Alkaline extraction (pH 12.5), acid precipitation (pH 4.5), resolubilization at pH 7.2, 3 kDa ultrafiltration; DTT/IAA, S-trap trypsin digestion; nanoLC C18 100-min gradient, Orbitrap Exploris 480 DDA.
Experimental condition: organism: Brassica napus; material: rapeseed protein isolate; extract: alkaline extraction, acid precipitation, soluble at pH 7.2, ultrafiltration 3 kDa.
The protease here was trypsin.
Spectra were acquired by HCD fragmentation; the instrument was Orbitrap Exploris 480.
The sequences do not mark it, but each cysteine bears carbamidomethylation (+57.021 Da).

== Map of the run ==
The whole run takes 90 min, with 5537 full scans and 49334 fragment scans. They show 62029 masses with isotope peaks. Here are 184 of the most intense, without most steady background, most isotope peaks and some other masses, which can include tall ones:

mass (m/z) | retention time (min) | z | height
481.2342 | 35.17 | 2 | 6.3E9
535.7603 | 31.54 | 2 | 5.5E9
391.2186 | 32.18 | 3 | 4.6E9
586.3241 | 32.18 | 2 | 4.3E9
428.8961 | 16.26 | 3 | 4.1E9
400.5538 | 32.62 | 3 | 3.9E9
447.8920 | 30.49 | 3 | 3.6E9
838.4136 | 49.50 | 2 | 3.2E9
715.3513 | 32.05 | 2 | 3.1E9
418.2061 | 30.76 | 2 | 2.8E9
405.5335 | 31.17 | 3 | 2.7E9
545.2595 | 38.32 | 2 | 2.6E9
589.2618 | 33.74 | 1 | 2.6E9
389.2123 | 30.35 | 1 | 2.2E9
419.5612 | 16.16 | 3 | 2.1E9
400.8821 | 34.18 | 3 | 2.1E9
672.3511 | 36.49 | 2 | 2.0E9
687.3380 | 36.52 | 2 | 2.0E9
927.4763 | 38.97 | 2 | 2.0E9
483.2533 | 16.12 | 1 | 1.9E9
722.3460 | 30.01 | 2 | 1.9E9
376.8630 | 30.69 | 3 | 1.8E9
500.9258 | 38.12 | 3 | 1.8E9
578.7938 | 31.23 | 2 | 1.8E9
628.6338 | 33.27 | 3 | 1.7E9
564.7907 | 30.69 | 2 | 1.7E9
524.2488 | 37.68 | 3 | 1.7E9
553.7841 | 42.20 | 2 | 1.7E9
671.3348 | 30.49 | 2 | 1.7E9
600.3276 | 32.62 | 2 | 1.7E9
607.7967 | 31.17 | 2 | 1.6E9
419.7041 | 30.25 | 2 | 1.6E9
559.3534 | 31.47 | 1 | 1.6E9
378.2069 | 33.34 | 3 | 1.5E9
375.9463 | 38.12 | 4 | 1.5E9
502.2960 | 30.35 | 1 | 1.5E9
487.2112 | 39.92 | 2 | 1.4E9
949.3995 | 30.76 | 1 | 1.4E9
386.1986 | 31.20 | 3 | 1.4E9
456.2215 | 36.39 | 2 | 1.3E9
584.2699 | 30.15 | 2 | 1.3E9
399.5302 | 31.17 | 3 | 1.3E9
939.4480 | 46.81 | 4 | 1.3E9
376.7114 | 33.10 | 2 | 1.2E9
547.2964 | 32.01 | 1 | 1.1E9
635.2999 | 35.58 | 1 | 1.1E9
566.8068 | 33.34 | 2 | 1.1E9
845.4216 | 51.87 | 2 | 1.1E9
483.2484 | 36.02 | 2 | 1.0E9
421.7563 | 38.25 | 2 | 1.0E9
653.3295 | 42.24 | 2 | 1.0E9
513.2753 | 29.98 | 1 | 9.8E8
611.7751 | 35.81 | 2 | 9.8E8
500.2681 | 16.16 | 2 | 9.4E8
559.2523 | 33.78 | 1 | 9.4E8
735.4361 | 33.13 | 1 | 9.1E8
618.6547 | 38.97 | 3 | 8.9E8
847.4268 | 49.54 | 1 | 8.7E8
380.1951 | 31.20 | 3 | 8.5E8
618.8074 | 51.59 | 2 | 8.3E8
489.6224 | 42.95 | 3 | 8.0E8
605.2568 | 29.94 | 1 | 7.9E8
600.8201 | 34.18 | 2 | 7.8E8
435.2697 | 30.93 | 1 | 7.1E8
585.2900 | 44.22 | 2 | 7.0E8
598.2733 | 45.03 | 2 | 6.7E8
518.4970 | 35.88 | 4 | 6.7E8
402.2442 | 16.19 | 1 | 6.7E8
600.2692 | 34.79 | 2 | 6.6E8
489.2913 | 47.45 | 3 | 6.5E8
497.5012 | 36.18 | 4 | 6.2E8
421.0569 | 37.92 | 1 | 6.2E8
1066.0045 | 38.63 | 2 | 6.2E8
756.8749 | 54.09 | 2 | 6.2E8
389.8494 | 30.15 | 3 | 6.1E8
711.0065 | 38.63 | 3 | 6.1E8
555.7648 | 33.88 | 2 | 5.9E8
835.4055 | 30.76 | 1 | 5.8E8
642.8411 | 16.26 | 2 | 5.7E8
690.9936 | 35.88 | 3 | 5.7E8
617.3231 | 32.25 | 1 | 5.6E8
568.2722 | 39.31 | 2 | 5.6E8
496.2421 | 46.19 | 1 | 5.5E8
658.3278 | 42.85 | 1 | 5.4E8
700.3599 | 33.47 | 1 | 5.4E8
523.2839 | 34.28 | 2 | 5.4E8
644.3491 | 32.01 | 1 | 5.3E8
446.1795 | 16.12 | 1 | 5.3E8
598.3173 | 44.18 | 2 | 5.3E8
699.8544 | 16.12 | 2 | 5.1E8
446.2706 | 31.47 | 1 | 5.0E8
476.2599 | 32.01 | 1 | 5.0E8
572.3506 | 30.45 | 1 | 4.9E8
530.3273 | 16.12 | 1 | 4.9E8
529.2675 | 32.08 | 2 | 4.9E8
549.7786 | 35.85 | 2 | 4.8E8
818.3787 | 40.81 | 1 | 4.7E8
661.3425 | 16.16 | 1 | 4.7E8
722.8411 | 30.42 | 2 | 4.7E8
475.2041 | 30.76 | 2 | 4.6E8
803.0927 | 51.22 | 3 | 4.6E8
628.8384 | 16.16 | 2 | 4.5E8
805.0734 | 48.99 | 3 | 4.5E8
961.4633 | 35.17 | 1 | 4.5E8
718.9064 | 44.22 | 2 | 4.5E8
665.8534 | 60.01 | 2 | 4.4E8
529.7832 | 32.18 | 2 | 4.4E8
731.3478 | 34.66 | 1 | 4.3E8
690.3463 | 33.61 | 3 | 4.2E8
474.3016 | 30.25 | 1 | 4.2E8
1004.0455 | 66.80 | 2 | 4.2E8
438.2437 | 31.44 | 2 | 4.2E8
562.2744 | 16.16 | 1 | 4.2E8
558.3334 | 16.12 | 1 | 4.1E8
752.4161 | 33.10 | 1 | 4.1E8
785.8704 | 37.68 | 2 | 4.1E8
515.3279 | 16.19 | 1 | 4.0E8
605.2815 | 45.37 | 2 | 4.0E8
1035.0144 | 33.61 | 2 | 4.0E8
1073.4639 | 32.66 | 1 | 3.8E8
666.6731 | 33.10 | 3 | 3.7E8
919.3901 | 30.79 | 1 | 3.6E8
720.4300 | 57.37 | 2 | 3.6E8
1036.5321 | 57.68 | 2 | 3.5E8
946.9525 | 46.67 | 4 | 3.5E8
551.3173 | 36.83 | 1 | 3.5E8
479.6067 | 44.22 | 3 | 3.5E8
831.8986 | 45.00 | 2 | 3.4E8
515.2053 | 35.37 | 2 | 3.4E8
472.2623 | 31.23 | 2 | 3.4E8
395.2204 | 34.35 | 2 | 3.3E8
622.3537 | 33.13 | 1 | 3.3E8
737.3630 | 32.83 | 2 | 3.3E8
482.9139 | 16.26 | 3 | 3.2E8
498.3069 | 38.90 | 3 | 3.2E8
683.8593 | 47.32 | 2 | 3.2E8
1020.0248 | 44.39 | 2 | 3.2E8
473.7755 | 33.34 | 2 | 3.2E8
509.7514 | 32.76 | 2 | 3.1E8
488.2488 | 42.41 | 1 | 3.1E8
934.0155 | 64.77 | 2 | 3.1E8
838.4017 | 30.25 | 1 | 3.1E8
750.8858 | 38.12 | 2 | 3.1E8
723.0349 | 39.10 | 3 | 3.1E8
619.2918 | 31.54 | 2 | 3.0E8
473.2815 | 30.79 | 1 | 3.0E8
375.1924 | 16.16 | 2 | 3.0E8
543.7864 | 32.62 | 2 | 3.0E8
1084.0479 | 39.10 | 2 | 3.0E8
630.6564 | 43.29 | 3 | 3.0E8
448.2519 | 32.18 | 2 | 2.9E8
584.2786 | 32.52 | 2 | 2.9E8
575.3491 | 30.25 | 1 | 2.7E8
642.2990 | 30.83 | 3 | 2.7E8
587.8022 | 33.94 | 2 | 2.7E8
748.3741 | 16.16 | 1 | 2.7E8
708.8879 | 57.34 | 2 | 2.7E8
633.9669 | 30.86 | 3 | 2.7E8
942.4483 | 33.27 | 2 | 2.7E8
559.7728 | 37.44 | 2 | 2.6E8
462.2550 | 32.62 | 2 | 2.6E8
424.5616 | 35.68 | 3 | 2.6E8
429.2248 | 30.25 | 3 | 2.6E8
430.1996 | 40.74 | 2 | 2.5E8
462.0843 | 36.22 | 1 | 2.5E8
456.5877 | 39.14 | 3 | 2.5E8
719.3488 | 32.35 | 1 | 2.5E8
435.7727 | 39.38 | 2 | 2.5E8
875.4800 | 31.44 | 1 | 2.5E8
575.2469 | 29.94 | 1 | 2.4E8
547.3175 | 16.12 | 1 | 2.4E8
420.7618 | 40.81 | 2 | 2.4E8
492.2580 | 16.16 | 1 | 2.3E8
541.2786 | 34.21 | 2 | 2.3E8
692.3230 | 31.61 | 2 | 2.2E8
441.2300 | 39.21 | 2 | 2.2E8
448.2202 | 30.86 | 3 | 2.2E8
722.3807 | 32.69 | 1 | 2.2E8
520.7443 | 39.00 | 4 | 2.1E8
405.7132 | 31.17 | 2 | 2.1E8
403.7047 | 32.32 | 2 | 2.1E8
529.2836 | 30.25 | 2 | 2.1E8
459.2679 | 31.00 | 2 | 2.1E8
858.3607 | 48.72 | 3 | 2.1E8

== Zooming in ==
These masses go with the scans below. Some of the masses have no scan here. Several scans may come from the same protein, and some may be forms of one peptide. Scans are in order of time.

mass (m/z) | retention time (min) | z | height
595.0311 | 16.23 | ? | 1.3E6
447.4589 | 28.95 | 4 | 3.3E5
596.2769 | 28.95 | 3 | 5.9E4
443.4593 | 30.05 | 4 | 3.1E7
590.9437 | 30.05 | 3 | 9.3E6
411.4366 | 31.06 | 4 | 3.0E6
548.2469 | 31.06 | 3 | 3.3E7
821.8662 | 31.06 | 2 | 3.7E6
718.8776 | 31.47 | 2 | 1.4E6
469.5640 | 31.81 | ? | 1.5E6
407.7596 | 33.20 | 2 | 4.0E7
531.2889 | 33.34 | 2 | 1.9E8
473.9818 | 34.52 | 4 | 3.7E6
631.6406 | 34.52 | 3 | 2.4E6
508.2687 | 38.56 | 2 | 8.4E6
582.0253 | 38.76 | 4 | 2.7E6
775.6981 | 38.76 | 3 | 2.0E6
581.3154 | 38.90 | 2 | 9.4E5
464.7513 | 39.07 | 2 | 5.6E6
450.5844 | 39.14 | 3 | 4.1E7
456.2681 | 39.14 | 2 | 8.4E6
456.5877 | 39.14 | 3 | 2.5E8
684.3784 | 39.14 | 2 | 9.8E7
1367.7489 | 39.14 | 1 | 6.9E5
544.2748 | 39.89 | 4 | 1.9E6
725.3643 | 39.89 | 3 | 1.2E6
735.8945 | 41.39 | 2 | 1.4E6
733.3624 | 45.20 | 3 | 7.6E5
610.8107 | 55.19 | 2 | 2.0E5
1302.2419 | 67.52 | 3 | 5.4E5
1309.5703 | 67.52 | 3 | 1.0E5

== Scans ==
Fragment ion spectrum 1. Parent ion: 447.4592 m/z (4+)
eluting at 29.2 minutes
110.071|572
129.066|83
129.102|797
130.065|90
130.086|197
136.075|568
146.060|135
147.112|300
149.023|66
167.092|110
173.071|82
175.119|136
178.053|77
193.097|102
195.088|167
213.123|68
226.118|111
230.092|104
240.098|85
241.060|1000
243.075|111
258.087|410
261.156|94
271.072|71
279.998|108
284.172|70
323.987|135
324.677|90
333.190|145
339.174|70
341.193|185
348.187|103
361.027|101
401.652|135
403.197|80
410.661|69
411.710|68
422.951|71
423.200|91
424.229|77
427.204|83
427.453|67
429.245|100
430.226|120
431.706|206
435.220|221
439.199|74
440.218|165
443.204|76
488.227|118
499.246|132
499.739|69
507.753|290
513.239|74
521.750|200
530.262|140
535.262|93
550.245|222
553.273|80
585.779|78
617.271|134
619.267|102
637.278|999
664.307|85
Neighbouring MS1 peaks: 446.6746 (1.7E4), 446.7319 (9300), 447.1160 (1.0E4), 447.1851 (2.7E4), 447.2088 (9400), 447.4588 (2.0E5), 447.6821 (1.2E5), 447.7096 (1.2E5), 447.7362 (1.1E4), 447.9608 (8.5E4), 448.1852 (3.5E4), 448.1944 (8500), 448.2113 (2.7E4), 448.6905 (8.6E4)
Call: KEQLGHEGYQEM(ox)GHK (prob. 0.99)
Peaks accounted for:
129.102	y1-H2O
110.071	imm(H)
136.075	imm(Y)
147.112	y1
431.706	b8-NH3++
521.750	b9++
130.086	y1-NH3
341.193	y3
440.218	b8++
617.271	y5
488.227	y4
553.273	y5-CH4SO
403.197	b7-NH3++
585.779	b10++
424.229	y4-CH4SO
443.204	prec-NH3++++
513.239	b9-NH3++
284.172	y2
411.710	b7++

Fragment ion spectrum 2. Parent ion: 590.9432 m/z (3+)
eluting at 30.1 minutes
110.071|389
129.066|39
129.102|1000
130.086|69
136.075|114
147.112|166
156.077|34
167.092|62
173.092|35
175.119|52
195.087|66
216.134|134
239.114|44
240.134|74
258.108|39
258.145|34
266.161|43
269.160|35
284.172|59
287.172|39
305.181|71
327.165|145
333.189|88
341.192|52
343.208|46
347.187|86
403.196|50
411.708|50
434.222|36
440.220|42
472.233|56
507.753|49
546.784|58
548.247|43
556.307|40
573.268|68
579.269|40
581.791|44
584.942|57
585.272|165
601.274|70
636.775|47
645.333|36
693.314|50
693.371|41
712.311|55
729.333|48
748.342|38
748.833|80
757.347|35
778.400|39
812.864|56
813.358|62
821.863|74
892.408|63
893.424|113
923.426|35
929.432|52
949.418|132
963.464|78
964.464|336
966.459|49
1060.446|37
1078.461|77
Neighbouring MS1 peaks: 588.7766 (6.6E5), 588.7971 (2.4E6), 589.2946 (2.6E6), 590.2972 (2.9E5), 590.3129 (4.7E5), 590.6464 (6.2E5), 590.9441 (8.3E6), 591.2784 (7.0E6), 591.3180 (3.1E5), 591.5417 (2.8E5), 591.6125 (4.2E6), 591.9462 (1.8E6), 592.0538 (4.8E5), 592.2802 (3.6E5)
Relative to scan 1, this peptide measures about 16.00 Da lighter. The peaks in common include that scan's b7++, b8++, y1, y2 and y3. Shifted by that mass: scan 1's y4 to 472.233, y5 to 601.274.
Call: KEQLGHEGYQEMGHK (prob. 0.99)
Peaks accounted for:
129.102	y1-H2O
110.071	imm(H)
147.112	y1
585.272	prec-NH3+++
949.418	y8
136.075	imm(Y)
347.187	b6++
748.833	y13-NH3++
1078.461	y9
240.134	b2-H2O
821.863	y14++
601.274	y5
130.086	y1-NH3
195.087	internal GH
892.408	y7
813.358	y14-NH3++
167.092	internal GH-CO
284.172	y2
584.942	prec-H2O+++
812.864	b14++
472.233	y4
712.311	y6-NH3
341.192	y3
693.314	y12++
411.708	b7++
403.196	b7-NH3++
729.333	y6
636.775	y11++
548.247	y14+++
266.161	y2-H2O
440.220	b8++
693.371	b6
556.307	b5
258.108	internal EQ
748.342	y13-H2O++
1060.446	y9-H2O
757.347	y13++
258.145	b2
Probable co-eluting peptide: SKADETLESAK [z=2] - b2 216.134, b3 287.172, y3 305.181, y4 434.222, y9 963.464

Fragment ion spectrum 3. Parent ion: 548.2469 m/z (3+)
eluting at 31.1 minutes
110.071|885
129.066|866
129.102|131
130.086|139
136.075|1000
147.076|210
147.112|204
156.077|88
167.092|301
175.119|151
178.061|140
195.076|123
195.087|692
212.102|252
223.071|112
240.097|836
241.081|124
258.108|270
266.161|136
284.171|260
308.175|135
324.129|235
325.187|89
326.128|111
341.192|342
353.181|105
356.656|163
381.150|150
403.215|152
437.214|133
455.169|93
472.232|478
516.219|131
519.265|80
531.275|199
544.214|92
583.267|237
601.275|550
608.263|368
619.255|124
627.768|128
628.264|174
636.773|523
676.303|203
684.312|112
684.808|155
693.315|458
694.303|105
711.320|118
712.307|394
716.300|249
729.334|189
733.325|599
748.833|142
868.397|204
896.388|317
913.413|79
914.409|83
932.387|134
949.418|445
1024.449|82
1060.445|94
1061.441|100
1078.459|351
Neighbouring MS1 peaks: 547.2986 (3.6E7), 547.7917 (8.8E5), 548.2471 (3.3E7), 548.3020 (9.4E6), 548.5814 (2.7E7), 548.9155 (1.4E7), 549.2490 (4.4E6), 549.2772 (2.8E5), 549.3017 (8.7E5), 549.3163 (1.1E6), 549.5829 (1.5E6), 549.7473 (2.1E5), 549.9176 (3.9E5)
Against scan 2, the neutral mass is about 128.09 Da lighter. Recurring here: scan 2's y3, y4, y5, y6, y8, y9, y11++ and y12++.
Call: EQLGHEGYQEMGHK (prob. 0.99)
Peaks accounted for:
136.075	imm(Y)
110.071	imm(H)
240.097	b2-H2O
195.087	internal GH
733.325	b7-H2O
601.275	y5
636.773	y11++
472.232	y4
693.315	y12++
949.418	y8
712.307	y6-NH3
608.263	y10++
1078.459	y9
341.192	y3
896.388	b8-H2O
167.092	internal GH-CO
258.108	b2
284.171	y2
583.267	y5-H2O
324.129	internal GHE
147.112	y1
676.303	b6-H2O
729.334	y6
628.264	y11-NH3++
356.656	y6-NH3++
684.808	y12-NH3++
381.150	internal GHEG
748.833	y13-NH3++
130.086	y1-NH3
266.161	y2-H2O
932.387	y8-NH3
437.214	internal LGHE
129.102	y1-H2O
627.768	y11-H2O++
241.081	b2-NH3
711.320	y6-H2O
684.312	y12-H2O++
326.128	internal MGH
353.181	b3-H2O
1061.441	y9-NH3
1060.445	y9-H2O
455.169	internal EMGH
1024.449	b9-H2O

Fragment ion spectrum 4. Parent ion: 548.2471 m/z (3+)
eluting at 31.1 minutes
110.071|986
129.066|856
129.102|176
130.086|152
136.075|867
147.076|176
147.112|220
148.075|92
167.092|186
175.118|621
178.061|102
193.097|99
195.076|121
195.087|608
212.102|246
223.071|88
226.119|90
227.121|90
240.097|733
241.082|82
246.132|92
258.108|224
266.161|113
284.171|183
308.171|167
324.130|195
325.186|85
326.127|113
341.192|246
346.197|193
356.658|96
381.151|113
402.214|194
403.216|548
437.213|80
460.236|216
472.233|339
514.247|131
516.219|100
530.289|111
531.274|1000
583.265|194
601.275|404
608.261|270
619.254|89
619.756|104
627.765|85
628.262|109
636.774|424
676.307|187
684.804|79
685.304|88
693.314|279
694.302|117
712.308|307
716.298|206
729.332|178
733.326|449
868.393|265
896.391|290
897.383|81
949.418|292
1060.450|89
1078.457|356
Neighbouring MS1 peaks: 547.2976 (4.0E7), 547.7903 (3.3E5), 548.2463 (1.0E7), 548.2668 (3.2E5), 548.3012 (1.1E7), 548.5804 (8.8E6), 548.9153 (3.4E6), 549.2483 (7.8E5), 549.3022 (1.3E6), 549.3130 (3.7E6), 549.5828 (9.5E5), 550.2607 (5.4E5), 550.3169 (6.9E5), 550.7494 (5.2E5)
Same precursor as scan 3 and at about the same time. The peaks in common include scan 3's y4, y5, y6, y8, y9, y10++, y11++ and y12++.
Call: EQLGHEGYQEMGHK (prob. 0.99)
Peaks accounted for:
110.071	imm(H)
136.075	imm(Y)
240.097	b2-H2O
195.087	internal GH
733.326	b7-H2O
636.774	y11++
601.275	y5
1078.457	y9
472.233	y4
712.308	y6-NH3
949.418	y8
896.391	b8-H2O
693.314	y12++
608.261	y10++
341.192	y3
258.108	b2
147.112	y1
324.130	internal GHE
583.265	y5-H2O
676.307	b6-H2O
167.092	internal GH-CO
284.171	y2
729.332	y6
129.102	y1-H2O
308.171	internal LGH
130.086	y1-NH3
326.127	internal MGH
381.151	internal GHEG
266.161	y2-H2O
628.262	y11-NH3++
356.658	y6-NH3++
1060.450	y9-H2O
685.304	y12-NH3++ 13C
627.765	y11-H2O++
241.082	b2-NH3
437.213	internal LGHE
684.804	y12-NH3++

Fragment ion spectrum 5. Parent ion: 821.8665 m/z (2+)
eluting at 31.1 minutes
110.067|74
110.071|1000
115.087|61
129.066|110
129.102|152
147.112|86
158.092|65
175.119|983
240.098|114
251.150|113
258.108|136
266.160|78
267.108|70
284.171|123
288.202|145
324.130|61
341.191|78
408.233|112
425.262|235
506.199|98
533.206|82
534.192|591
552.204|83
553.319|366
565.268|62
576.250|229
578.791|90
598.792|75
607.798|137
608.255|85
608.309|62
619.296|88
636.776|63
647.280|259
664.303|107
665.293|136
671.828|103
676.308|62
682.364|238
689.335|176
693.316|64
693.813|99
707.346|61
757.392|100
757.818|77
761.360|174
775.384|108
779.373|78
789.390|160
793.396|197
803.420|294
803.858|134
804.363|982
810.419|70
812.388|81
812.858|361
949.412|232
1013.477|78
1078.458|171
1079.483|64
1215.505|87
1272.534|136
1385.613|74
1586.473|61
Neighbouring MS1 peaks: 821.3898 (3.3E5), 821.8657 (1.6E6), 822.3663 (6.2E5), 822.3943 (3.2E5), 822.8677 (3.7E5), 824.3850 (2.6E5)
The same neutral mass as scan 3, in a different charge state and at about the same time. Shared peaks include scan 3's y1, y2, y3, y8, y9, y10++, y11++ and y12++.
Call: EQLGHEGYQEMGHK (prob. 0.99)
Peaks accounted for:
110.071	imm(H)
812.858	prec-H2O++
949.412	y8
1078.458	y9
129.102	y1-H2O
258.108	b2
1272.534	y11
284.171	y2
240.098	b2-H2O
693.813	y12++ 13C
1215.505	y10
147.112	y1
608.255	y10++
266.160	y2-H2O
341.191	y3
1385.613	y12
693.316	y12++
636.776	y11++
676.308	b6-H2O
565.268	b5
324.130	internal GHE

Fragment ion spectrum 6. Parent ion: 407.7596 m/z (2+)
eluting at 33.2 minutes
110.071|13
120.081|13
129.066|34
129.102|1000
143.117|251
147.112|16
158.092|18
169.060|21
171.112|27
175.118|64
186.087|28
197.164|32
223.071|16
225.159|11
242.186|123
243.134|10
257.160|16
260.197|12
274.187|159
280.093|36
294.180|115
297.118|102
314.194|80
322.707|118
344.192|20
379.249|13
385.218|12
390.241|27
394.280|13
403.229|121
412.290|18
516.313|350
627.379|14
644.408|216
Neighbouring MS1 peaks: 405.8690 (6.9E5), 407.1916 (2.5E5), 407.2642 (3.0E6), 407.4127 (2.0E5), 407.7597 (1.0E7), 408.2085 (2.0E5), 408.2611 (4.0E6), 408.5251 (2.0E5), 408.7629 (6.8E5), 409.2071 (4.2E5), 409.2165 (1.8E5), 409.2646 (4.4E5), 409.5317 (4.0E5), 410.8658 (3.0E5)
Call: GLKLEVR (prob. 0.95)
Peaks accounted for:
516.313	y4
143.117	a2
644.408	y5
274.187	y2
242.186	internal LK
403.229	y3
322.707	y5++
314.194	y5-NH3++
175.118	y1
171.112	b2
412.290	b4
158.092	y1-NH3
257.160	y2-NH3
627.379	y5-NH3
394.280	b4-H2O
379.249	y6++
385.218	y3-H2O
243.134	internal LE

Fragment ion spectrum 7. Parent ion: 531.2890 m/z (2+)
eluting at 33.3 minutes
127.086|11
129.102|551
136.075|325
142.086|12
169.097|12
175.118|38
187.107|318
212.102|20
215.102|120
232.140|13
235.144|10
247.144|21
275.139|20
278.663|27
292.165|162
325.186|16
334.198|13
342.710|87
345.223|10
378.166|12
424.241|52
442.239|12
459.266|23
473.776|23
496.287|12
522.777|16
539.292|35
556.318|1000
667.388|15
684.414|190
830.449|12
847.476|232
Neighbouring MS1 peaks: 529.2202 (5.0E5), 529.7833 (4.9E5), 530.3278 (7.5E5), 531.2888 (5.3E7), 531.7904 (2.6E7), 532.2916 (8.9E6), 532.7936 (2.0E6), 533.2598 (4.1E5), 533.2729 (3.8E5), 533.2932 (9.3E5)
Call: DVYKGPQVR (prob. 0.70); DVYKPGQVR (prob. 0.15)
Peaks accounted for, taking the likeliest candidate:
556.318	y5
136.075	imm(Y)
187.107	a2
847.476	y7
684.414	y6
292.165	internal YK
215.102	b2
342.710	y6++
424.241	y7++
175.118	y1
539.292	y5-NH3
278.663	y5++
473.776	y8++
325.186	internal PQV
522.777	prec-NH3++
667.388	y6-NH3
334.198	y6-NH3++
830.449	y7-NH3
378.166	b3

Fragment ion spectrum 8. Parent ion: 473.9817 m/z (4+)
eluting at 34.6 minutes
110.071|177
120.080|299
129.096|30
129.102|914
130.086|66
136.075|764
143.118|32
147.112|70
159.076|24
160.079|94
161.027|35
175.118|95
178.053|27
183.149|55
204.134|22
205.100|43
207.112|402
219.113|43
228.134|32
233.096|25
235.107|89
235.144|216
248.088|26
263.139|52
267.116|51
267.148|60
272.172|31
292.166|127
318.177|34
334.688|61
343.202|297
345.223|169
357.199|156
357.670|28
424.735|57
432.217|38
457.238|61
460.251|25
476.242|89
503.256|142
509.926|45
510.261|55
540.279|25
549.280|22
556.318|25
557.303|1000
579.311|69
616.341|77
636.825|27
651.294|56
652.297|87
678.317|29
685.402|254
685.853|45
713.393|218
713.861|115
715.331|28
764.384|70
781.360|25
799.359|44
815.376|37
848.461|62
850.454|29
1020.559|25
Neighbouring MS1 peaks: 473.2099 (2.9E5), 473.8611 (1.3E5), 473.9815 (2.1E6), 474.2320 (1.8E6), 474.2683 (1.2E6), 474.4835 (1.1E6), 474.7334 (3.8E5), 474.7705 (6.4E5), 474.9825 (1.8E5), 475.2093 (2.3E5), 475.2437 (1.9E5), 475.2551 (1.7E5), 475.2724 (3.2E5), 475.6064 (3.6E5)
Call: AYMTGPDHGIHPLANGGGK (prob. 0.99)
Peaks accounted for:
129.102	y1-H2O
136.075	imm(Y)
207.112	a2
713.393	y8
110.071	imm(H)
357.199	y8++
503.256	y6
713.861	y15++
235.107	b2
476.242	y15+++
616.341	y7
147.112	y1
764.384	y16++
579.311	y12++
130.086	y1-NH3
457.238	y14+++
510.261	y16+++ 13C
509.926	y16+++
432.217	y5
318.177	y4
850.454	y9
636.825	y13++
1020.559	y11
204.134	y2

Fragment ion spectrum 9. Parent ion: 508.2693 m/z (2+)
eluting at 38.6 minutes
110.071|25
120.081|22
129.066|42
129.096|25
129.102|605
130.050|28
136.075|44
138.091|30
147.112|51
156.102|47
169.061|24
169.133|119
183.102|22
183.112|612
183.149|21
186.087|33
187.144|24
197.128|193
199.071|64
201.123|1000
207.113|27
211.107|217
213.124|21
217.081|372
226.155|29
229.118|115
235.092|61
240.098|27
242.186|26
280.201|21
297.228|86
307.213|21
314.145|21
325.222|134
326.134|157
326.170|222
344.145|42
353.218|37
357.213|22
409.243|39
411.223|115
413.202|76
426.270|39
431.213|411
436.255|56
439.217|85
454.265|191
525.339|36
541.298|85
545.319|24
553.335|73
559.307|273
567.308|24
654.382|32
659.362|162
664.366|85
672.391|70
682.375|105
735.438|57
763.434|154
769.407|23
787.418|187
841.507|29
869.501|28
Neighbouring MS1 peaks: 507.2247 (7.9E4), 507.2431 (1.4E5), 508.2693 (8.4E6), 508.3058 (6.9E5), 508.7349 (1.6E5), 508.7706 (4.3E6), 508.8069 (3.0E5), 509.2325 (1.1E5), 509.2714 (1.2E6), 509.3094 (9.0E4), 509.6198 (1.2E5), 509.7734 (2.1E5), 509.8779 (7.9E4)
Call: EVDIKPVES (prob. 0.99)
Peaks accounted for:
201.123	a2
431.213	y4
217.081	y2-H2O
559.307	y5
326.170	internal PVE
211.107	b2-H2O
197.128	internal PV
454.265	internal DIKP
787.418	y7
326.134	b3-H2O
763.434	b7-H2O
325.222	internal KPV
169.133	internal PV-CO
229.118	b2
682.375	b6
541.298	y5-H2O
439.217	b4-H2O
664.366	b6-H2O
413.202	y4-H2O
672.391	y6
235.092	y2
344.145	b3
654.382	y6-H2O
226.155	internal KP
242.186	internal IK
567.308	b5-H2O
769.407	y7-H2O
357.213	internal DIK

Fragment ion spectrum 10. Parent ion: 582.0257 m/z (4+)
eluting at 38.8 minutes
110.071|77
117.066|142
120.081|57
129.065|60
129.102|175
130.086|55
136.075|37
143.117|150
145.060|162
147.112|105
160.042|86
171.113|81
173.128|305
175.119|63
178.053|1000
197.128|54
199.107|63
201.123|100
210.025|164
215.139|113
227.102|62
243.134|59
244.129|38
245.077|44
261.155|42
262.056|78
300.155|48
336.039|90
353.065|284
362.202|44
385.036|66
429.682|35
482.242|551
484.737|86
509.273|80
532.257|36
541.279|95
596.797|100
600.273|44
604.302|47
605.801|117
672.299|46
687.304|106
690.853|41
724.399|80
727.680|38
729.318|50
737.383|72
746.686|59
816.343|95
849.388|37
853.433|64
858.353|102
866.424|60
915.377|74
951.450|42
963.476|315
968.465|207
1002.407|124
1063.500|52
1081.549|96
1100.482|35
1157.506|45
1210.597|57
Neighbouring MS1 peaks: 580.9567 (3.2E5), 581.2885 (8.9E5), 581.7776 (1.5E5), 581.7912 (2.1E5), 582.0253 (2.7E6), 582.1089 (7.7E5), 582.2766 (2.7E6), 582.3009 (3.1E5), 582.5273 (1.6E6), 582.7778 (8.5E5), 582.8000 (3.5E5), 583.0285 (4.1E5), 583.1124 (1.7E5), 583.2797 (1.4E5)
Call: SGGERAEEEGIEIDESKFTNK (prob. 0.99)
Peaks accounted for:
968.465	y8
129.102	y1-H2O
145.060	b2
117.066	a2
1002.407	b10
605.801	y10++
687.304	b7
147.112	y1
596.797	y10-H2O++
1081.549	y9
541.279	y9++
816.343	b8
484.737	y8++
724.399	y6
509.273	y4
853.433	y7
746.686	y20+++
1210.597	y10
120.081	imm(F)
130.086	y1-NH3
300.155	internal EGI
362.202	y3
261.155	y2
690.853	y12++
727.680	y19+++
244.129	y2-NH3

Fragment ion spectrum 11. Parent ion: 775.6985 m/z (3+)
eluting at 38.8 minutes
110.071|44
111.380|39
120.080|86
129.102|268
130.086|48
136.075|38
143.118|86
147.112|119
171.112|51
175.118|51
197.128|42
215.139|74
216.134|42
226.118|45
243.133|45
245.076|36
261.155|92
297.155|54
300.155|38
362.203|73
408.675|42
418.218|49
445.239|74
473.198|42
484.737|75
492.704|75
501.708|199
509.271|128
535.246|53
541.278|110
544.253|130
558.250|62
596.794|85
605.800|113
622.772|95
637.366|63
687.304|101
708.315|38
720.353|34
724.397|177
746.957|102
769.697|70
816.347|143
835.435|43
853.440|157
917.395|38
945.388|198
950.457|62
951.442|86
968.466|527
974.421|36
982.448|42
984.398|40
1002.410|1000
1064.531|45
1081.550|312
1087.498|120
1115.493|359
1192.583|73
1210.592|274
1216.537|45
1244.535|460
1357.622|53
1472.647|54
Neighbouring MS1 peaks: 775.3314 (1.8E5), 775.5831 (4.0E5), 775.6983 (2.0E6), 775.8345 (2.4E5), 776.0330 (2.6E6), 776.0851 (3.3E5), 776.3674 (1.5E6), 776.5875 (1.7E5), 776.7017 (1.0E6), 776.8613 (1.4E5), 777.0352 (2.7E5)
Same neutral mass as scan 10, in a different charge state and at about the same time. The peaks in common include scan 10's y6, y7, y8, y8++, y9, y9++, y10 and y10++.
Call: SGGERAEEEGIEIDESKFTNK (prob. 0.99)
Peaks accounted for:
1002.410	b10
968.466	y8
1244.535	b12
1115.493	b11
1081.550	y9
1210.592	y10
129.102	y1-H2O
501.708	b10++
945.388	b9
724.397	y6
853.440	y7
816.347	b8
509.271	y4
1087.498	a11
147.112	y1
605.800	y10++
541.278	y9++
687.304	b7
622.772	b12++
261.155	y2
143.118	internal GI-CO
120.080	imm(F)
951.442	y8-NH3
596.794	y10-H2O++
484.737	y8++
492.704	b10-H2O++
215.139	internal IE-CO
1192.583	y10-H2O
362.203	y3
769.697	prec-H2O+++
637.366	y5
558.250	b11++
950.457	y8-H2O
1472.647	b14
1357.622	b13
171.112	internal GI
418.218	y7-H2O++
130.086	y1-NH3
1064.531	y9-NH3
1216.537	a12
243.133	internal IE
835.435	y7-H2O
473.198	b9++
982.448	b18++
216.134	internal SK
408.675	b8++
984.398	b10-H2O
300.155	internal EGI
917.395	a9
245.076	internal DE
974.421	a10

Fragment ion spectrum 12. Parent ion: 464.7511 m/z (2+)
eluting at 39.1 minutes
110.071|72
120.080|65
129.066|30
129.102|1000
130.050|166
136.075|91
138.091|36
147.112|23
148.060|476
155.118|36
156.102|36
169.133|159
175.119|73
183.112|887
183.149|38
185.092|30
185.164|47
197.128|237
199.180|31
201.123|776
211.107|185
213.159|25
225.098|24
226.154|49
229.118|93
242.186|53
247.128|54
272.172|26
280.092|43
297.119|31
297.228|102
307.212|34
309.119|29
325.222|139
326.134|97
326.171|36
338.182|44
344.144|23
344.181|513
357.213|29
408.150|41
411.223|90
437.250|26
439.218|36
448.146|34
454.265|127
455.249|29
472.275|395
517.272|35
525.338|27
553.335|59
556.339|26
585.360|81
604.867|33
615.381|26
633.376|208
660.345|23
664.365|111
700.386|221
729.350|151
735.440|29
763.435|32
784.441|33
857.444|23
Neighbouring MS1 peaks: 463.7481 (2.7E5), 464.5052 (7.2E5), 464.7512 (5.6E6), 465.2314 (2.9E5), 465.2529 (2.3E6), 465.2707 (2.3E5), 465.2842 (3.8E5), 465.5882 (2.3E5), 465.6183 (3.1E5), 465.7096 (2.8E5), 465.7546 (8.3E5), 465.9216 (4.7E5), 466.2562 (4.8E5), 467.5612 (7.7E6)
Relative to scan 9, this peptide measures about 87.04 Da lighter. Recurring here: scan 9's b2 and b3. Moved by the same mass: that scan's y2 to 148.060 (y1 here), y4 to 344.181 (y3 here), y5 to 472.275 (y4 here), y6 to 585.360 (y5 here), y7 to 700.386 (y6 here).
Call: EVDIKPVE (prob. 0.99)
Peaks accounted for:
201.123	a2
344.181	y3
148.060	y1
472.275	y4
197.128	internal PV
700.386	y6
211.107	b2-H2O
130.050	y1-H2O
169.133	internal PV-CO
325.222	internal KPV
454.265	y4-H2O
664.365	b6-H2O
326.134	b3-H2O
229.118	b2
585.360	y5
247.128	y2
242.186	internal IK
226.154	internal KP
326.171	y3-H2O
439.218	b4-H2O
763.435	b7-H2O
357.213	internal DIK
455.249	y4-NH3
344.144	b3

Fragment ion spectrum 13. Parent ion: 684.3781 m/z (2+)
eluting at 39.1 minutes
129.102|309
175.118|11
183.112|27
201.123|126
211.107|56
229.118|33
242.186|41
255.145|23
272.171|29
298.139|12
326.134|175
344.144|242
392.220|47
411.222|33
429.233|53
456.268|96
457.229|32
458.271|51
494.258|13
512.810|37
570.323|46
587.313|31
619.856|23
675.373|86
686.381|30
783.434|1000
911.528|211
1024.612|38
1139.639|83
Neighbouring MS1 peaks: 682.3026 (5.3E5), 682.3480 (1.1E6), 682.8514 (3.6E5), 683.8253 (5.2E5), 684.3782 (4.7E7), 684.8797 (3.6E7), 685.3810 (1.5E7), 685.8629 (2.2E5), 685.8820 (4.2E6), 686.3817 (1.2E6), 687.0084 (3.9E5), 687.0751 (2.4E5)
Compared with scan 9, the neutral mass is about 352.22 Da heavier. Shared peaks include that scan's b2 and b3. Shifted by that mass: that scan's y2 to 587.313 (y5 here), y4 to 783.434 (y7 here), y5 to 911.528 (y8 here), y6 to 1024.612 (y9 here), y7 to 1139.639 (y10 here).
Call: EVDIKPVESVPR (prob. 0.99)
Peaks accounted for:
783.434	y7
344.144	b3
911.528	y8
326.134	b3-H2O
201.123	a2
456.268	y8++
675.373	prec-H2O++
1139.639	y10
211.107	b2-H2O
429.233	a4
458.271	y4
392.220	y7++
570.323	y10++
242.186	internal IK
1024.612	y9
512.810	y9++
229.118	b2
457.229	b4
587.313	y5
686.381	y6
272.171	y2
255.145	y2-NH3
619.856	y11++
175.118	y1

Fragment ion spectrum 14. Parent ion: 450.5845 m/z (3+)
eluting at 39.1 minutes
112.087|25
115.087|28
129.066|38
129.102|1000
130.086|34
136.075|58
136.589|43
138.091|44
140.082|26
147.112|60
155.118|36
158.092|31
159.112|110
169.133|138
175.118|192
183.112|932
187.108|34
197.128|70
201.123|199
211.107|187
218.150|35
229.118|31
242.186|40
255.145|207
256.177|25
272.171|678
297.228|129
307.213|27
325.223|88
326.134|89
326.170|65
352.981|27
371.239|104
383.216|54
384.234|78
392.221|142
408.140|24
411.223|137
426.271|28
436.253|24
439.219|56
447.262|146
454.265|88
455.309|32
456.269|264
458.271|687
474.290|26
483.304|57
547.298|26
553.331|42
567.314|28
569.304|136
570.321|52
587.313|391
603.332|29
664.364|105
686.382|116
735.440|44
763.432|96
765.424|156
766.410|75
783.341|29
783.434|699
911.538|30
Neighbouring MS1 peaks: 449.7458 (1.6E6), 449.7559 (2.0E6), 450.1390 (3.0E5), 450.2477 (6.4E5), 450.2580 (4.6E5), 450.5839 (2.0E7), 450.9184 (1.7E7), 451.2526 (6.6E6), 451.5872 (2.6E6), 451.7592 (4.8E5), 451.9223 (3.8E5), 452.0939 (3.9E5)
Call: E(-h2o)VDIKPVESVPR (prob. 0.45); EVD(-h2o)IKPVESVPR (prob. 0.40)
Peaks accounted for, taking the likeliest candidate:
183.112	a2
783.434	y7
458.271	y4
272.171	y2
587.313	y5
456.269	y8++
255.145	y2-NH3
201.123	internal DI-CO
175.118	y1
211.107	b2
765.424	y7-H2O
447.262	y8-H2O++
392.221	y7++
169.133	internal PV-CO
411.223	a4
569.304	y5-H2O
686.382	y6
159.112	internal SV-CO
664.364	b6
371.239	y3
763.432	b7
326.134	b3
325.223	internal KPV
454.265	internal DIKP
766.410	y7-NH3
197.128	internal PV
326.170	internal PVE
439.219	b4
383.216	y7-H2O++
570.321	y10++
735.440	a7
136.589	y2++
242.186	internal IK
187.108	internal SV
158.092	y1-NH3
229.118	internal DI
911.538	y8
567.314	b5
112.087	imm(R-NH3)

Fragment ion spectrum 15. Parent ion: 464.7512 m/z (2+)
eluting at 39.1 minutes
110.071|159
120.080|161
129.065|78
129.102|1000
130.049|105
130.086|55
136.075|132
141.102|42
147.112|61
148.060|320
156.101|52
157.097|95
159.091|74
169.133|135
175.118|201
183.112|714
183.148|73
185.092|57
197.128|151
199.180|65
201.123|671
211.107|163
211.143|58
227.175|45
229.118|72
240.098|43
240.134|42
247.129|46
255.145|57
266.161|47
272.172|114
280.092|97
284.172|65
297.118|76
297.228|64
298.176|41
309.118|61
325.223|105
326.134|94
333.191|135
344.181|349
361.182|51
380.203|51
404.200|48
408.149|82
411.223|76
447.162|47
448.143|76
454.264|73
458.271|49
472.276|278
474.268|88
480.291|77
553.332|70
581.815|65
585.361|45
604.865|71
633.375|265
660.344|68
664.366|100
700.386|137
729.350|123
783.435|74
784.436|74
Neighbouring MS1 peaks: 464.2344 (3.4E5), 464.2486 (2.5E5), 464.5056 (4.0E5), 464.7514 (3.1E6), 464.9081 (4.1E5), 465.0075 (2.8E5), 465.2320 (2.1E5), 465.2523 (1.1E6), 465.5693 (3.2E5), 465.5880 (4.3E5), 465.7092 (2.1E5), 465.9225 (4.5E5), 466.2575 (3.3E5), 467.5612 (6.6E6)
The same precursor as scan 12 and at about the same time. Recurring here: that scan's b2, y1, y2, y3, y4, y5 and y6.
Call: EVDIKPVE (prob. 0.99)
Peaks accounted for:
201.123	a2
344.181	y3
148.060	y1
472.276	y4
211.107	b2-H2O
700.386	y6
325.223	internal KPV
130.049	y1-H2O
664.366	b6-H2O
326.134	b3-H2O
454.264	y4-H2O
229.118	b2
247.129	y2
585.361	y5

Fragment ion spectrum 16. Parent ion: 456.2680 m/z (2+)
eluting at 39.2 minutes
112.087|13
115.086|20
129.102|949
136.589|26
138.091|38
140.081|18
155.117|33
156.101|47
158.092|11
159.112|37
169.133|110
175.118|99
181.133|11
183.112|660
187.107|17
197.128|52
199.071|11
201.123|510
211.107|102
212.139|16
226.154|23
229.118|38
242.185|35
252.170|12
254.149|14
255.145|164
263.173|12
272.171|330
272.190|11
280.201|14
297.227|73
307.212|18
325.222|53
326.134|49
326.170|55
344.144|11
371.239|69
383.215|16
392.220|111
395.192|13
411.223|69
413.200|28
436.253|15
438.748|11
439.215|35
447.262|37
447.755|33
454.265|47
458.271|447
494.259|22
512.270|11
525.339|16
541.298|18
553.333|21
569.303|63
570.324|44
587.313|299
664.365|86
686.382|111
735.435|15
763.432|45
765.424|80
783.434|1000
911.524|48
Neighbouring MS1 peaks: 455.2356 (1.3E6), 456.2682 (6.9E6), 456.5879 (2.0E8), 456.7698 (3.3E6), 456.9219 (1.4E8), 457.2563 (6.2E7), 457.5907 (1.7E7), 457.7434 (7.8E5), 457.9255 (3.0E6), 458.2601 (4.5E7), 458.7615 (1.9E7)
Compared with scan 13, this peptide measures about 456.22 Da lighter. The two peak together, so the shorter may have broken off the longer in the ion source. Recurring here: that scan's y1, y2, y4, y5, y6, y7 and y7++.
Call: KPVESVPR (prob. 0.99)
Peaks accounted for:
783.434	y7
201.123	internal VE-CO
458.271	y4
272.171	y2
587.313	y5
255.145	y2-NH3
686.382	y6
392.220	y7++
169.133	internal PV-CO
211.107	internal VE-H2O
175.118	y1
765.424	y7-H2O
297.227	a3
371.239	y3
569.303	y5-H2O
326.170	internal PVE
325.222	b3
197.128	internal PV
911.524	prec
454.265	b4
229.118	internal VE
159.112	internal SV-CO
447.262	prec-H2O++
447.755	prec-NH3++
413.200	internal PVES
226.154	b2
541.298	b5
307.212	b3-H2O
187.107	internal SV
383.215	y7-H2O++
436.253	b4-H2O
112.087	imm(R-NH3)
512.270	internal PVESV
158.092	y1-NH3

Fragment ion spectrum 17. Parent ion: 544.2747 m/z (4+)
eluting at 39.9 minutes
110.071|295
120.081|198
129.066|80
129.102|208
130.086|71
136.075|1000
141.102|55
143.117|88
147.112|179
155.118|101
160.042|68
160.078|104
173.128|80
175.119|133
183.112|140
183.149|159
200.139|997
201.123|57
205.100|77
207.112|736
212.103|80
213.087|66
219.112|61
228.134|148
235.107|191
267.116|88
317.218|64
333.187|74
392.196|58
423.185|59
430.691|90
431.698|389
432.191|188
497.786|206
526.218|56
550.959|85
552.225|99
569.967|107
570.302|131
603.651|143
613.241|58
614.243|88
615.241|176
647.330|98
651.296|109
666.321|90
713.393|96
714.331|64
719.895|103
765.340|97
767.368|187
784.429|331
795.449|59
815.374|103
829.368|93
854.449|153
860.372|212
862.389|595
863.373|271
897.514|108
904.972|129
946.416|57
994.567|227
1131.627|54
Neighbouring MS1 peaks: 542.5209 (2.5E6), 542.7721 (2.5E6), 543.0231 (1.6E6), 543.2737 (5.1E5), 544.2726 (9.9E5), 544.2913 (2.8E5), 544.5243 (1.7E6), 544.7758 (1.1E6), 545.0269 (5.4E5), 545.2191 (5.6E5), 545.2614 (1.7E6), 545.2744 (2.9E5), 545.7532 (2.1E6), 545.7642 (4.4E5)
Relative to scan 8, the neutral mass is about 281.17 Da heavier. Shared peaks include scan 8's b2 and y1. Shifted by that mass, divided by the ion's charge: that scan's y5 to 713.393 (y8 here), y6 to 784.429 (y9 here), y7 to 897.514 (y10 here), y8 to 994.567 (y11 here), y8++ to 497.786 (y11++ here).
Call: AYMTGPDHGIHPLAN(-nh3)GGGKGLK (prob. 0.70)
Peaks accounted for:
136.075	imm(Y)
207.112	a2
784.429	y9
110.071	imm(H)
994.567	y11
129.102	y1-H2O
497.786	y11++
235.107	b2
147.112	y1
854.449	y18++
603.651	y19+++
570.302	y18+++ 13C
904.972	y19++
897.514	y10
569.967	y18+++
719.895	y15++
647.330	y20+++
713.393	y8
550.959	y17+++
130.086	y1-NH3
213.087	internal PD
317.218	y3
1131.627	y12

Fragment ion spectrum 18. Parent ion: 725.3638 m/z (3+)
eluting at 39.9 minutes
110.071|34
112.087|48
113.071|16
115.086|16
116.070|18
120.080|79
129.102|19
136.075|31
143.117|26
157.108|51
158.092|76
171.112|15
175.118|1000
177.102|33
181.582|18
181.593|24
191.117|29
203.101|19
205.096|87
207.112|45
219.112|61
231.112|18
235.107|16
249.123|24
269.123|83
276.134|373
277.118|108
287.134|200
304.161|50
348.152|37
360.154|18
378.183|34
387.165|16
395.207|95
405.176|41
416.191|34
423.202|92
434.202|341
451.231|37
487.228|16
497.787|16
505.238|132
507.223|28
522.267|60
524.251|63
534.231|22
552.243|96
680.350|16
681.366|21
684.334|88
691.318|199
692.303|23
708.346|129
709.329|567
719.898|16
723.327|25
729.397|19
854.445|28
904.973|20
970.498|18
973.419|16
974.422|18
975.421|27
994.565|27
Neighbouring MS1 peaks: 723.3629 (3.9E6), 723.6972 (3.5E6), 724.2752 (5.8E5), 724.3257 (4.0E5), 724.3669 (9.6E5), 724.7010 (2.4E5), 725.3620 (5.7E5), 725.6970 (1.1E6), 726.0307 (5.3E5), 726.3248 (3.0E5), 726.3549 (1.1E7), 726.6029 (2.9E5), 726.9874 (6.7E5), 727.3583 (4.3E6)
Call: AYMTGPDHGIHPLAN(-nh3)GGGKGLK (prob. 0.30)
Peaks accounted for:
207.112	a2
110.071	imm(H)
136.075	imm(Y)
854.445	y18++
994.565	y11
904.973	y19++
129.102	y1-H2O
970.498	y20++
235.107	b2
719.898	y15++
497.787	y11++

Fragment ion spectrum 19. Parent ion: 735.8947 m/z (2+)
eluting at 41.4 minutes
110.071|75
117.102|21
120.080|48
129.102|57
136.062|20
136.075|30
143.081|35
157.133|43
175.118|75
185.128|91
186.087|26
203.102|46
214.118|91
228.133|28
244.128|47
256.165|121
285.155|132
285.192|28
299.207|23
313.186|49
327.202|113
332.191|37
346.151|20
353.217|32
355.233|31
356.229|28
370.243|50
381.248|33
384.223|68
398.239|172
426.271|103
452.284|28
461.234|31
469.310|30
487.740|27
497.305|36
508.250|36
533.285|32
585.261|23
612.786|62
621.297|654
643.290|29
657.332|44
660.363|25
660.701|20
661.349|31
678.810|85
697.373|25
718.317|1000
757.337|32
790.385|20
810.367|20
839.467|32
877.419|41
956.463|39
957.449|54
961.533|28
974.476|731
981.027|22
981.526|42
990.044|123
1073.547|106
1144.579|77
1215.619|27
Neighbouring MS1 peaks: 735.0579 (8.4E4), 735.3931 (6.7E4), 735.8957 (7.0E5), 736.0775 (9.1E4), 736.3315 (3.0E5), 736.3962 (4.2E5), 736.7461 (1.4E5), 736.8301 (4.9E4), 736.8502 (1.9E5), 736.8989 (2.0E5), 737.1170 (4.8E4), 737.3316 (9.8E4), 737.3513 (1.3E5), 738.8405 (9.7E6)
Call: LAAAAVPSESLENAK (prob. 0.99)
Peaks accounted for:
974.476	y9
398.239	b5
285.155	internal AAAA
256.165	b3
327.202	b4
1073.547	y10
185.128	b2
214.118	internal AAA
1144.579	y11
129.102	y1-H2O
957.449	y9-NH3
370.243	a5
313.186	internal AAAV
157.133	a2
877.419	y8
956.463	y9-H2O
332.191	y3
497.305	b6
461.234	y4
661.349	y6
469.310	a6
643.290	internal PSESLE
1215.619	y12
487.740	y9++
299.207	a4
790.385	y7

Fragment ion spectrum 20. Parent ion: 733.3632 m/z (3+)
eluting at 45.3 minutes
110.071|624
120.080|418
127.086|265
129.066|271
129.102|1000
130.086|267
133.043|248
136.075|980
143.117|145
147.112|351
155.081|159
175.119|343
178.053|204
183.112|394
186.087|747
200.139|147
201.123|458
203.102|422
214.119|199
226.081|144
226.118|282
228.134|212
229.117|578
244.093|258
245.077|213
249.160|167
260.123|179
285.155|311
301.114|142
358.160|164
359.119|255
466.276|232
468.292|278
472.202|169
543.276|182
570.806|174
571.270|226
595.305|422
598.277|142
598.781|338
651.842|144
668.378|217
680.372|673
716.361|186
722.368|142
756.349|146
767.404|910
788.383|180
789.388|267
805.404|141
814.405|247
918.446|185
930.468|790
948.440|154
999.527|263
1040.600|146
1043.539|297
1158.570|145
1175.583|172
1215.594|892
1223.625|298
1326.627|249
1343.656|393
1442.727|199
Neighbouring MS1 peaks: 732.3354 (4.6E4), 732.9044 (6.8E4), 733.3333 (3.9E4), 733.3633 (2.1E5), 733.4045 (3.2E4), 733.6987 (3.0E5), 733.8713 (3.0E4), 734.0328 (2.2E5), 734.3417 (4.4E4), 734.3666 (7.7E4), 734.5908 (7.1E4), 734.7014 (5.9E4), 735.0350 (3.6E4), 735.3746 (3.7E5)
Call: LDENVGQVQGDLYSPDHAIK (prob. 0.99)
Peaks accounted for:
129.102	y1-H2O
136.075	imm(Y)
767.404	y7
1215.594	y11
930.468	y8
186.087	internal GQ
680.372	y6
110.071	imm(H)
229.117	b2
201.123	a2
1343.656	y12
147.112	y1
285.155	internal VGQ
1043.539	y9
468.292	y4
130.086	y1-NH3
244.093	internal EN
359.119	internal DEN
1326.627	y12-NH3
814.405	y15++
571.270	b5
245.077	internal DE
228.134	internal QV
1442.727	y13
214.119	internal NV
543.276	a5
472.202	b4
358.160	b3
200.139	internal QV-CO
756.349	b7
1158.570	y10
226.081	internal EN-H2O
301.114	internal QGD
805.404	y15-H2O++

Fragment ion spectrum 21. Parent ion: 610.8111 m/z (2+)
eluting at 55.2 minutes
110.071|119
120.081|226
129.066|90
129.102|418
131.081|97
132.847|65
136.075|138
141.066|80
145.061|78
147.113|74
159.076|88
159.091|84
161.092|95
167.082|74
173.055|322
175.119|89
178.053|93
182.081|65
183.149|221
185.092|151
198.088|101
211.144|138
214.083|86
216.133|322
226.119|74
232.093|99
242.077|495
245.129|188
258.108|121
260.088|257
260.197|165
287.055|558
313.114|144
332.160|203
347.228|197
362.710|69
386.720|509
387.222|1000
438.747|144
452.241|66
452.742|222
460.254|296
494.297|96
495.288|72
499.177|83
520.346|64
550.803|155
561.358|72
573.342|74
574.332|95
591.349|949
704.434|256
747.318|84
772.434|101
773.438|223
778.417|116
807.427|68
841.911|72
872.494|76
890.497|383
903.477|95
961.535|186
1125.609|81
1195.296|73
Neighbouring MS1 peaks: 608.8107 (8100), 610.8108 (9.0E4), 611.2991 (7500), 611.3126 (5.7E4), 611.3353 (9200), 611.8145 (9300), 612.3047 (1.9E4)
Call: DGSAGELPFSKL (prob. 0.99)
Peaks accounted for:
591.349	y5
242.077	b3-H2O
890.497	y8
173.055	b2
460.254	internal PFSK
260.088	b3
704.434	y6
120.081	imm(F)
332.160	internal PFS
347.228	y3
961.535	y9
260.197	y2
313.114	b4-H2O
258.108	internal AGE
232.093	a3
494.297	y4
499.177	b6-H2O
145.061	a2
872.494	y8-H2O
573.342	y5-H2O

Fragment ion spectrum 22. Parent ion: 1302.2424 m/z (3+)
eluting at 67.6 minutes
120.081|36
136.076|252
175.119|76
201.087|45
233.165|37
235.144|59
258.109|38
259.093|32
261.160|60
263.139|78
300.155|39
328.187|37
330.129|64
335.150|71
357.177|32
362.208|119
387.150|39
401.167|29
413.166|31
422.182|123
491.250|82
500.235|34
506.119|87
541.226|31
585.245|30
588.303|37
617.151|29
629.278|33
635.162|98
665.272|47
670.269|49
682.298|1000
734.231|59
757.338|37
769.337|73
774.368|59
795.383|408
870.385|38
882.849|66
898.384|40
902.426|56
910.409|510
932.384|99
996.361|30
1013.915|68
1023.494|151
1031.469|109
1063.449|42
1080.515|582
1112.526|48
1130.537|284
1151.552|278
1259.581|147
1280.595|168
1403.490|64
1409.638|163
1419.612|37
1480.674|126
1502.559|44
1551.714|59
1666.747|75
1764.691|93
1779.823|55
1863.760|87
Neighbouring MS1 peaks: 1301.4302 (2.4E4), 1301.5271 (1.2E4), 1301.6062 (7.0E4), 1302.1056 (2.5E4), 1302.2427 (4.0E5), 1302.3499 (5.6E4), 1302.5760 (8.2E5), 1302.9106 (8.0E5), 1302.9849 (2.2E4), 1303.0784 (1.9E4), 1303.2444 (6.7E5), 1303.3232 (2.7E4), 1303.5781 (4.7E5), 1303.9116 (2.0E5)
Call: FITPEGEQEVECDDDVYVLDAAEEAGIDLPYSCR (prob. 0.99)
Peaks accounted for:
682.298	y5
1080.515	y9
910.409	y7
795.383	y6
1130.537	b10
1151.552	y10
136.076	imm(Y)
1280.595	y11
1409.638	y12
1023.494	y8
1259.581	b11
1480.674	y13
422.182	y3
362.208	b3
1031.469	b9
1764.691	b15
506.119	internal CDDD
1863.760	b16
491.250	internal YVLD
263.139	internal VY
175.119	y1
1666.747	y15
335.150	y2
330.129	internal DDV
261.160	b2
774.368	b7
235.144	internal VY-CO
1551.714	y14
902.426	b8
1779.823	y16
670.269	internal PEGEQE
1112.526	b10-H2O
665.272	y5-NH3
201.087	internal AE
300.155	internal LDA
387.150	internal EQE
258.109	internal EQ
328.187	internal VLD
1419.612	b12
588.303	b5
233.165	a2
120.081	imm(F)
357.177	internal QEV
259.093	internal EE
541.226	internal PEGEQ
413.166	internal PEGE
585.245	y4
401.167	internal AAEE

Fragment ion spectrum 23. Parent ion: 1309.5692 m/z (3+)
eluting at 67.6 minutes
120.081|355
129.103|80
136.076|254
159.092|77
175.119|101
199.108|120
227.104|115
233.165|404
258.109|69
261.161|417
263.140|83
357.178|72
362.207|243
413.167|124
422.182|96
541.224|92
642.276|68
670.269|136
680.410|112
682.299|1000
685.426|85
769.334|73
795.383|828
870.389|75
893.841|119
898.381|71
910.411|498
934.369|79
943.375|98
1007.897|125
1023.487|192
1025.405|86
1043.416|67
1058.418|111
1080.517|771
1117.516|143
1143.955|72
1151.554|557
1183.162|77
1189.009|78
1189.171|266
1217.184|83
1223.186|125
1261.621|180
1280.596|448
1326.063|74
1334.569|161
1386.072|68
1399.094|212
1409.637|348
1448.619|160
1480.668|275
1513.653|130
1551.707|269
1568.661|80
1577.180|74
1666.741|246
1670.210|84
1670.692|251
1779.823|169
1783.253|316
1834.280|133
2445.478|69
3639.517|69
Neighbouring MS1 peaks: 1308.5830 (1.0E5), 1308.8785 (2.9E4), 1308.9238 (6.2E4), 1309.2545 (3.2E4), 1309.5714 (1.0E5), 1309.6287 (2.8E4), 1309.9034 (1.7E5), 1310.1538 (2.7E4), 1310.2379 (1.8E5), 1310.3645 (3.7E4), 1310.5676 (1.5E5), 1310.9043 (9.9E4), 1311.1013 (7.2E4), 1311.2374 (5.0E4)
Relative to scan 22, the neutral mass is about 21.98 Da heavier. The peaks in common include scan 22's y9, y10, y11, y12, y13, y14, y15 and y16.
Call: FITPEGEQEVECDDDVYVLDAAEEAGIDLPYSCR + a sodium ion in place of a proton (+21.982 Da) (site open) (prob. 0.90)
Peaks accounted for:
682.299	y5
795.383	y6
1080.517	y9
1151.554	y10
910.411	y7
1280.596	y11
261.161	b2
233.165	a2
120.081	imm(F)
1409.637	y12
1783.253	y31++
1480.668	y13
1551.707	y14
1189.171	y31+++
136.076	imm(Y)
1666.741	y15
362.207	b3
1399.094	y24++
1023.487	y8
1779.823	y16
1334.569	y23++
1448.619	y25++
670.269	internal PEGEQE
413.167	internal PEGE
199.108	internal TP
227.104	internal PE
175.119	y1
422.182	y3
541.224	internal PEGEQ
1670.210	y29++
263.140	internal VY
1568.661	y27-NH3++
1577.180	y27++
357.178	internal QEV
258.109	internal EQ

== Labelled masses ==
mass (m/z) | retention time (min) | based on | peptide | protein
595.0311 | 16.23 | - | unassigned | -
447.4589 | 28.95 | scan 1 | KEQLGHEGYQEM(ox)GHK | Uncharacterized protein (A0ABQ8ELH1)
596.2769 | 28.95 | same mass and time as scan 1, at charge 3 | KEQLGHEGYQEM(ox)GHK | Uncharacterized protein (A0ABQ8ELH1)
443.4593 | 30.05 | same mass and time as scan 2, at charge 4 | KEQLGHEGYQEMGHK | Uncharacterized protein (A0ABQ8ELH1)
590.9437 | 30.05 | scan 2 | KEQLGHEGYQEMGHK | Uncharacterized protein (A0ABQ8ELH1)
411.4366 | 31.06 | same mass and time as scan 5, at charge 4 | EQLGHEGYQEMGHK | Uncharacterized protein (A0ABQ8ELH1)
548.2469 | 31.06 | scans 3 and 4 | EQLGHEGYQEMGHK | Uncharacterized protein (A0ABQ8ELH1)
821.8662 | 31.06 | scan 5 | EQLGHEGYQEMGHK | Uncharacterized protein (A0ABQ8ELH1)
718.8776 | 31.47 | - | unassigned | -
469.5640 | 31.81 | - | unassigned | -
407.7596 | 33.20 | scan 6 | GLKLEVR | BnaC05g03600D protein (A0A078FAS4)
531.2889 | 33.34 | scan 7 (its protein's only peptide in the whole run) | DVYKGPQVR (uncertain) | Vps72/YL1 C-terminal domain-containing protein (A0ABQ7X8A7), if the peptide is right (rests on one peptide)
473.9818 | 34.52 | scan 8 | AYMTGPDHGIHPLANGGGK | BnaC05g03600D protein (A0A078FAS4)
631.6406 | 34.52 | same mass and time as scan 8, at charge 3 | AYMTGPDHGIHPLANGGGK | BnaC05g03600D protein (A0A078FAS4)
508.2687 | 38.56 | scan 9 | EVDIKPVES | BnaC05g03600D protein (A0A078FAS4)
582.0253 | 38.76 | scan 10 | SGGERAEEEGIEIDESKFTNK | Uncharacterized protein (A0ABQ8ELH1)
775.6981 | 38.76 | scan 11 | SGGERAEEEGIEIDESKFTNK | Uncharacterized protein (A0ABQ8ELH1)
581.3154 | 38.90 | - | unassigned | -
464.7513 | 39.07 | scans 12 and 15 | EVDIKPVE | BnaC05g03600D protein (A0A078FAS4)
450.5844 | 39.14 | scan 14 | E(-h2o)VDIKPVESVPR (site uncertain) | BnaC05g03600D protein (A0A078FAS4)
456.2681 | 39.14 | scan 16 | KPVESVPR | BnaC05g03600D protein (A0A078FAS4)
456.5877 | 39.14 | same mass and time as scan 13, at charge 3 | EVDIKPVESVPR | BnaC05g03600D protein (A0A078FAS4)
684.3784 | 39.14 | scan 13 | EVDIKPVESVPR | BnaC05g03600D protein (A0A078FAS4)
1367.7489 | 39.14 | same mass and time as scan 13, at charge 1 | EVDIKPVESVPR | BnaC05g03600D protein (A0A078FAS4)
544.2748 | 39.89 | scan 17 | AYMTGPDHGIHPLAN(-nh3)GGGKGLK (uncertain) | BnaC05g03600D protein (A0A078FAS4), if the peptide is right
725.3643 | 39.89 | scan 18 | AYMTGPDHGIHPLAN(-nh3)GGGKGLK (only a guess) | BnaC05g03600D protein (A0A078FAS4), if the peptide is right
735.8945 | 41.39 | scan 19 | LAAAAVPSESLENAK | Uncharacterized protein (A0ABQ7Y771)
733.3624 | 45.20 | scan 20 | LDENVGQVQGDLYSPDHAIK | Uncharacterized protein (A0ABQ7Y771)
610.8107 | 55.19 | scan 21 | DGSAGELPFSKL | Uncharacterized protein (A0ABQ7Y771)
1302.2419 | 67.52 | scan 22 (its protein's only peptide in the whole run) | FITPEGEQEVECDDDVYVLDAAEEAGIDLPYSCR | Ferredoxin (P00227) (rests on one peptide)
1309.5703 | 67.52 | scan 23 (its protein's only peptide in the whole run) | FITPEGEQEVECDDDVYVLDAAEEAGIDLPYSCR with a sodium ion in place of a proton (+21.982 Da) (unlocalised) | Ferredoxin (P00227) (rests on one peptide)

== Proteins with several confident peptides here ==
- Scans 1, 2, 3, 4, 5, 10 and 11: 3 peptides of Uncharacterized protein (HID58_002068, A0ABQ8ELH1). These scans cover residues 69-83 and 152-172 of its 172 residues.
- Scans 6, 8, 9, 12, 13, 14, 15 and 16: 6 peptides of BnaC05g03600D protein (BnaC05g03600D, A0A078FAS4). These scans cover residues 201-238 of its 241 residues. Scans 17 and 18 may belong here too.
- Scans 19, 20 and 21: 3 peptides of Uncharacterized protein (HID58_081242, A0ABQ7Y771). These scans cover residues 40-59, 82-96 and 167-178 of its 178 residues.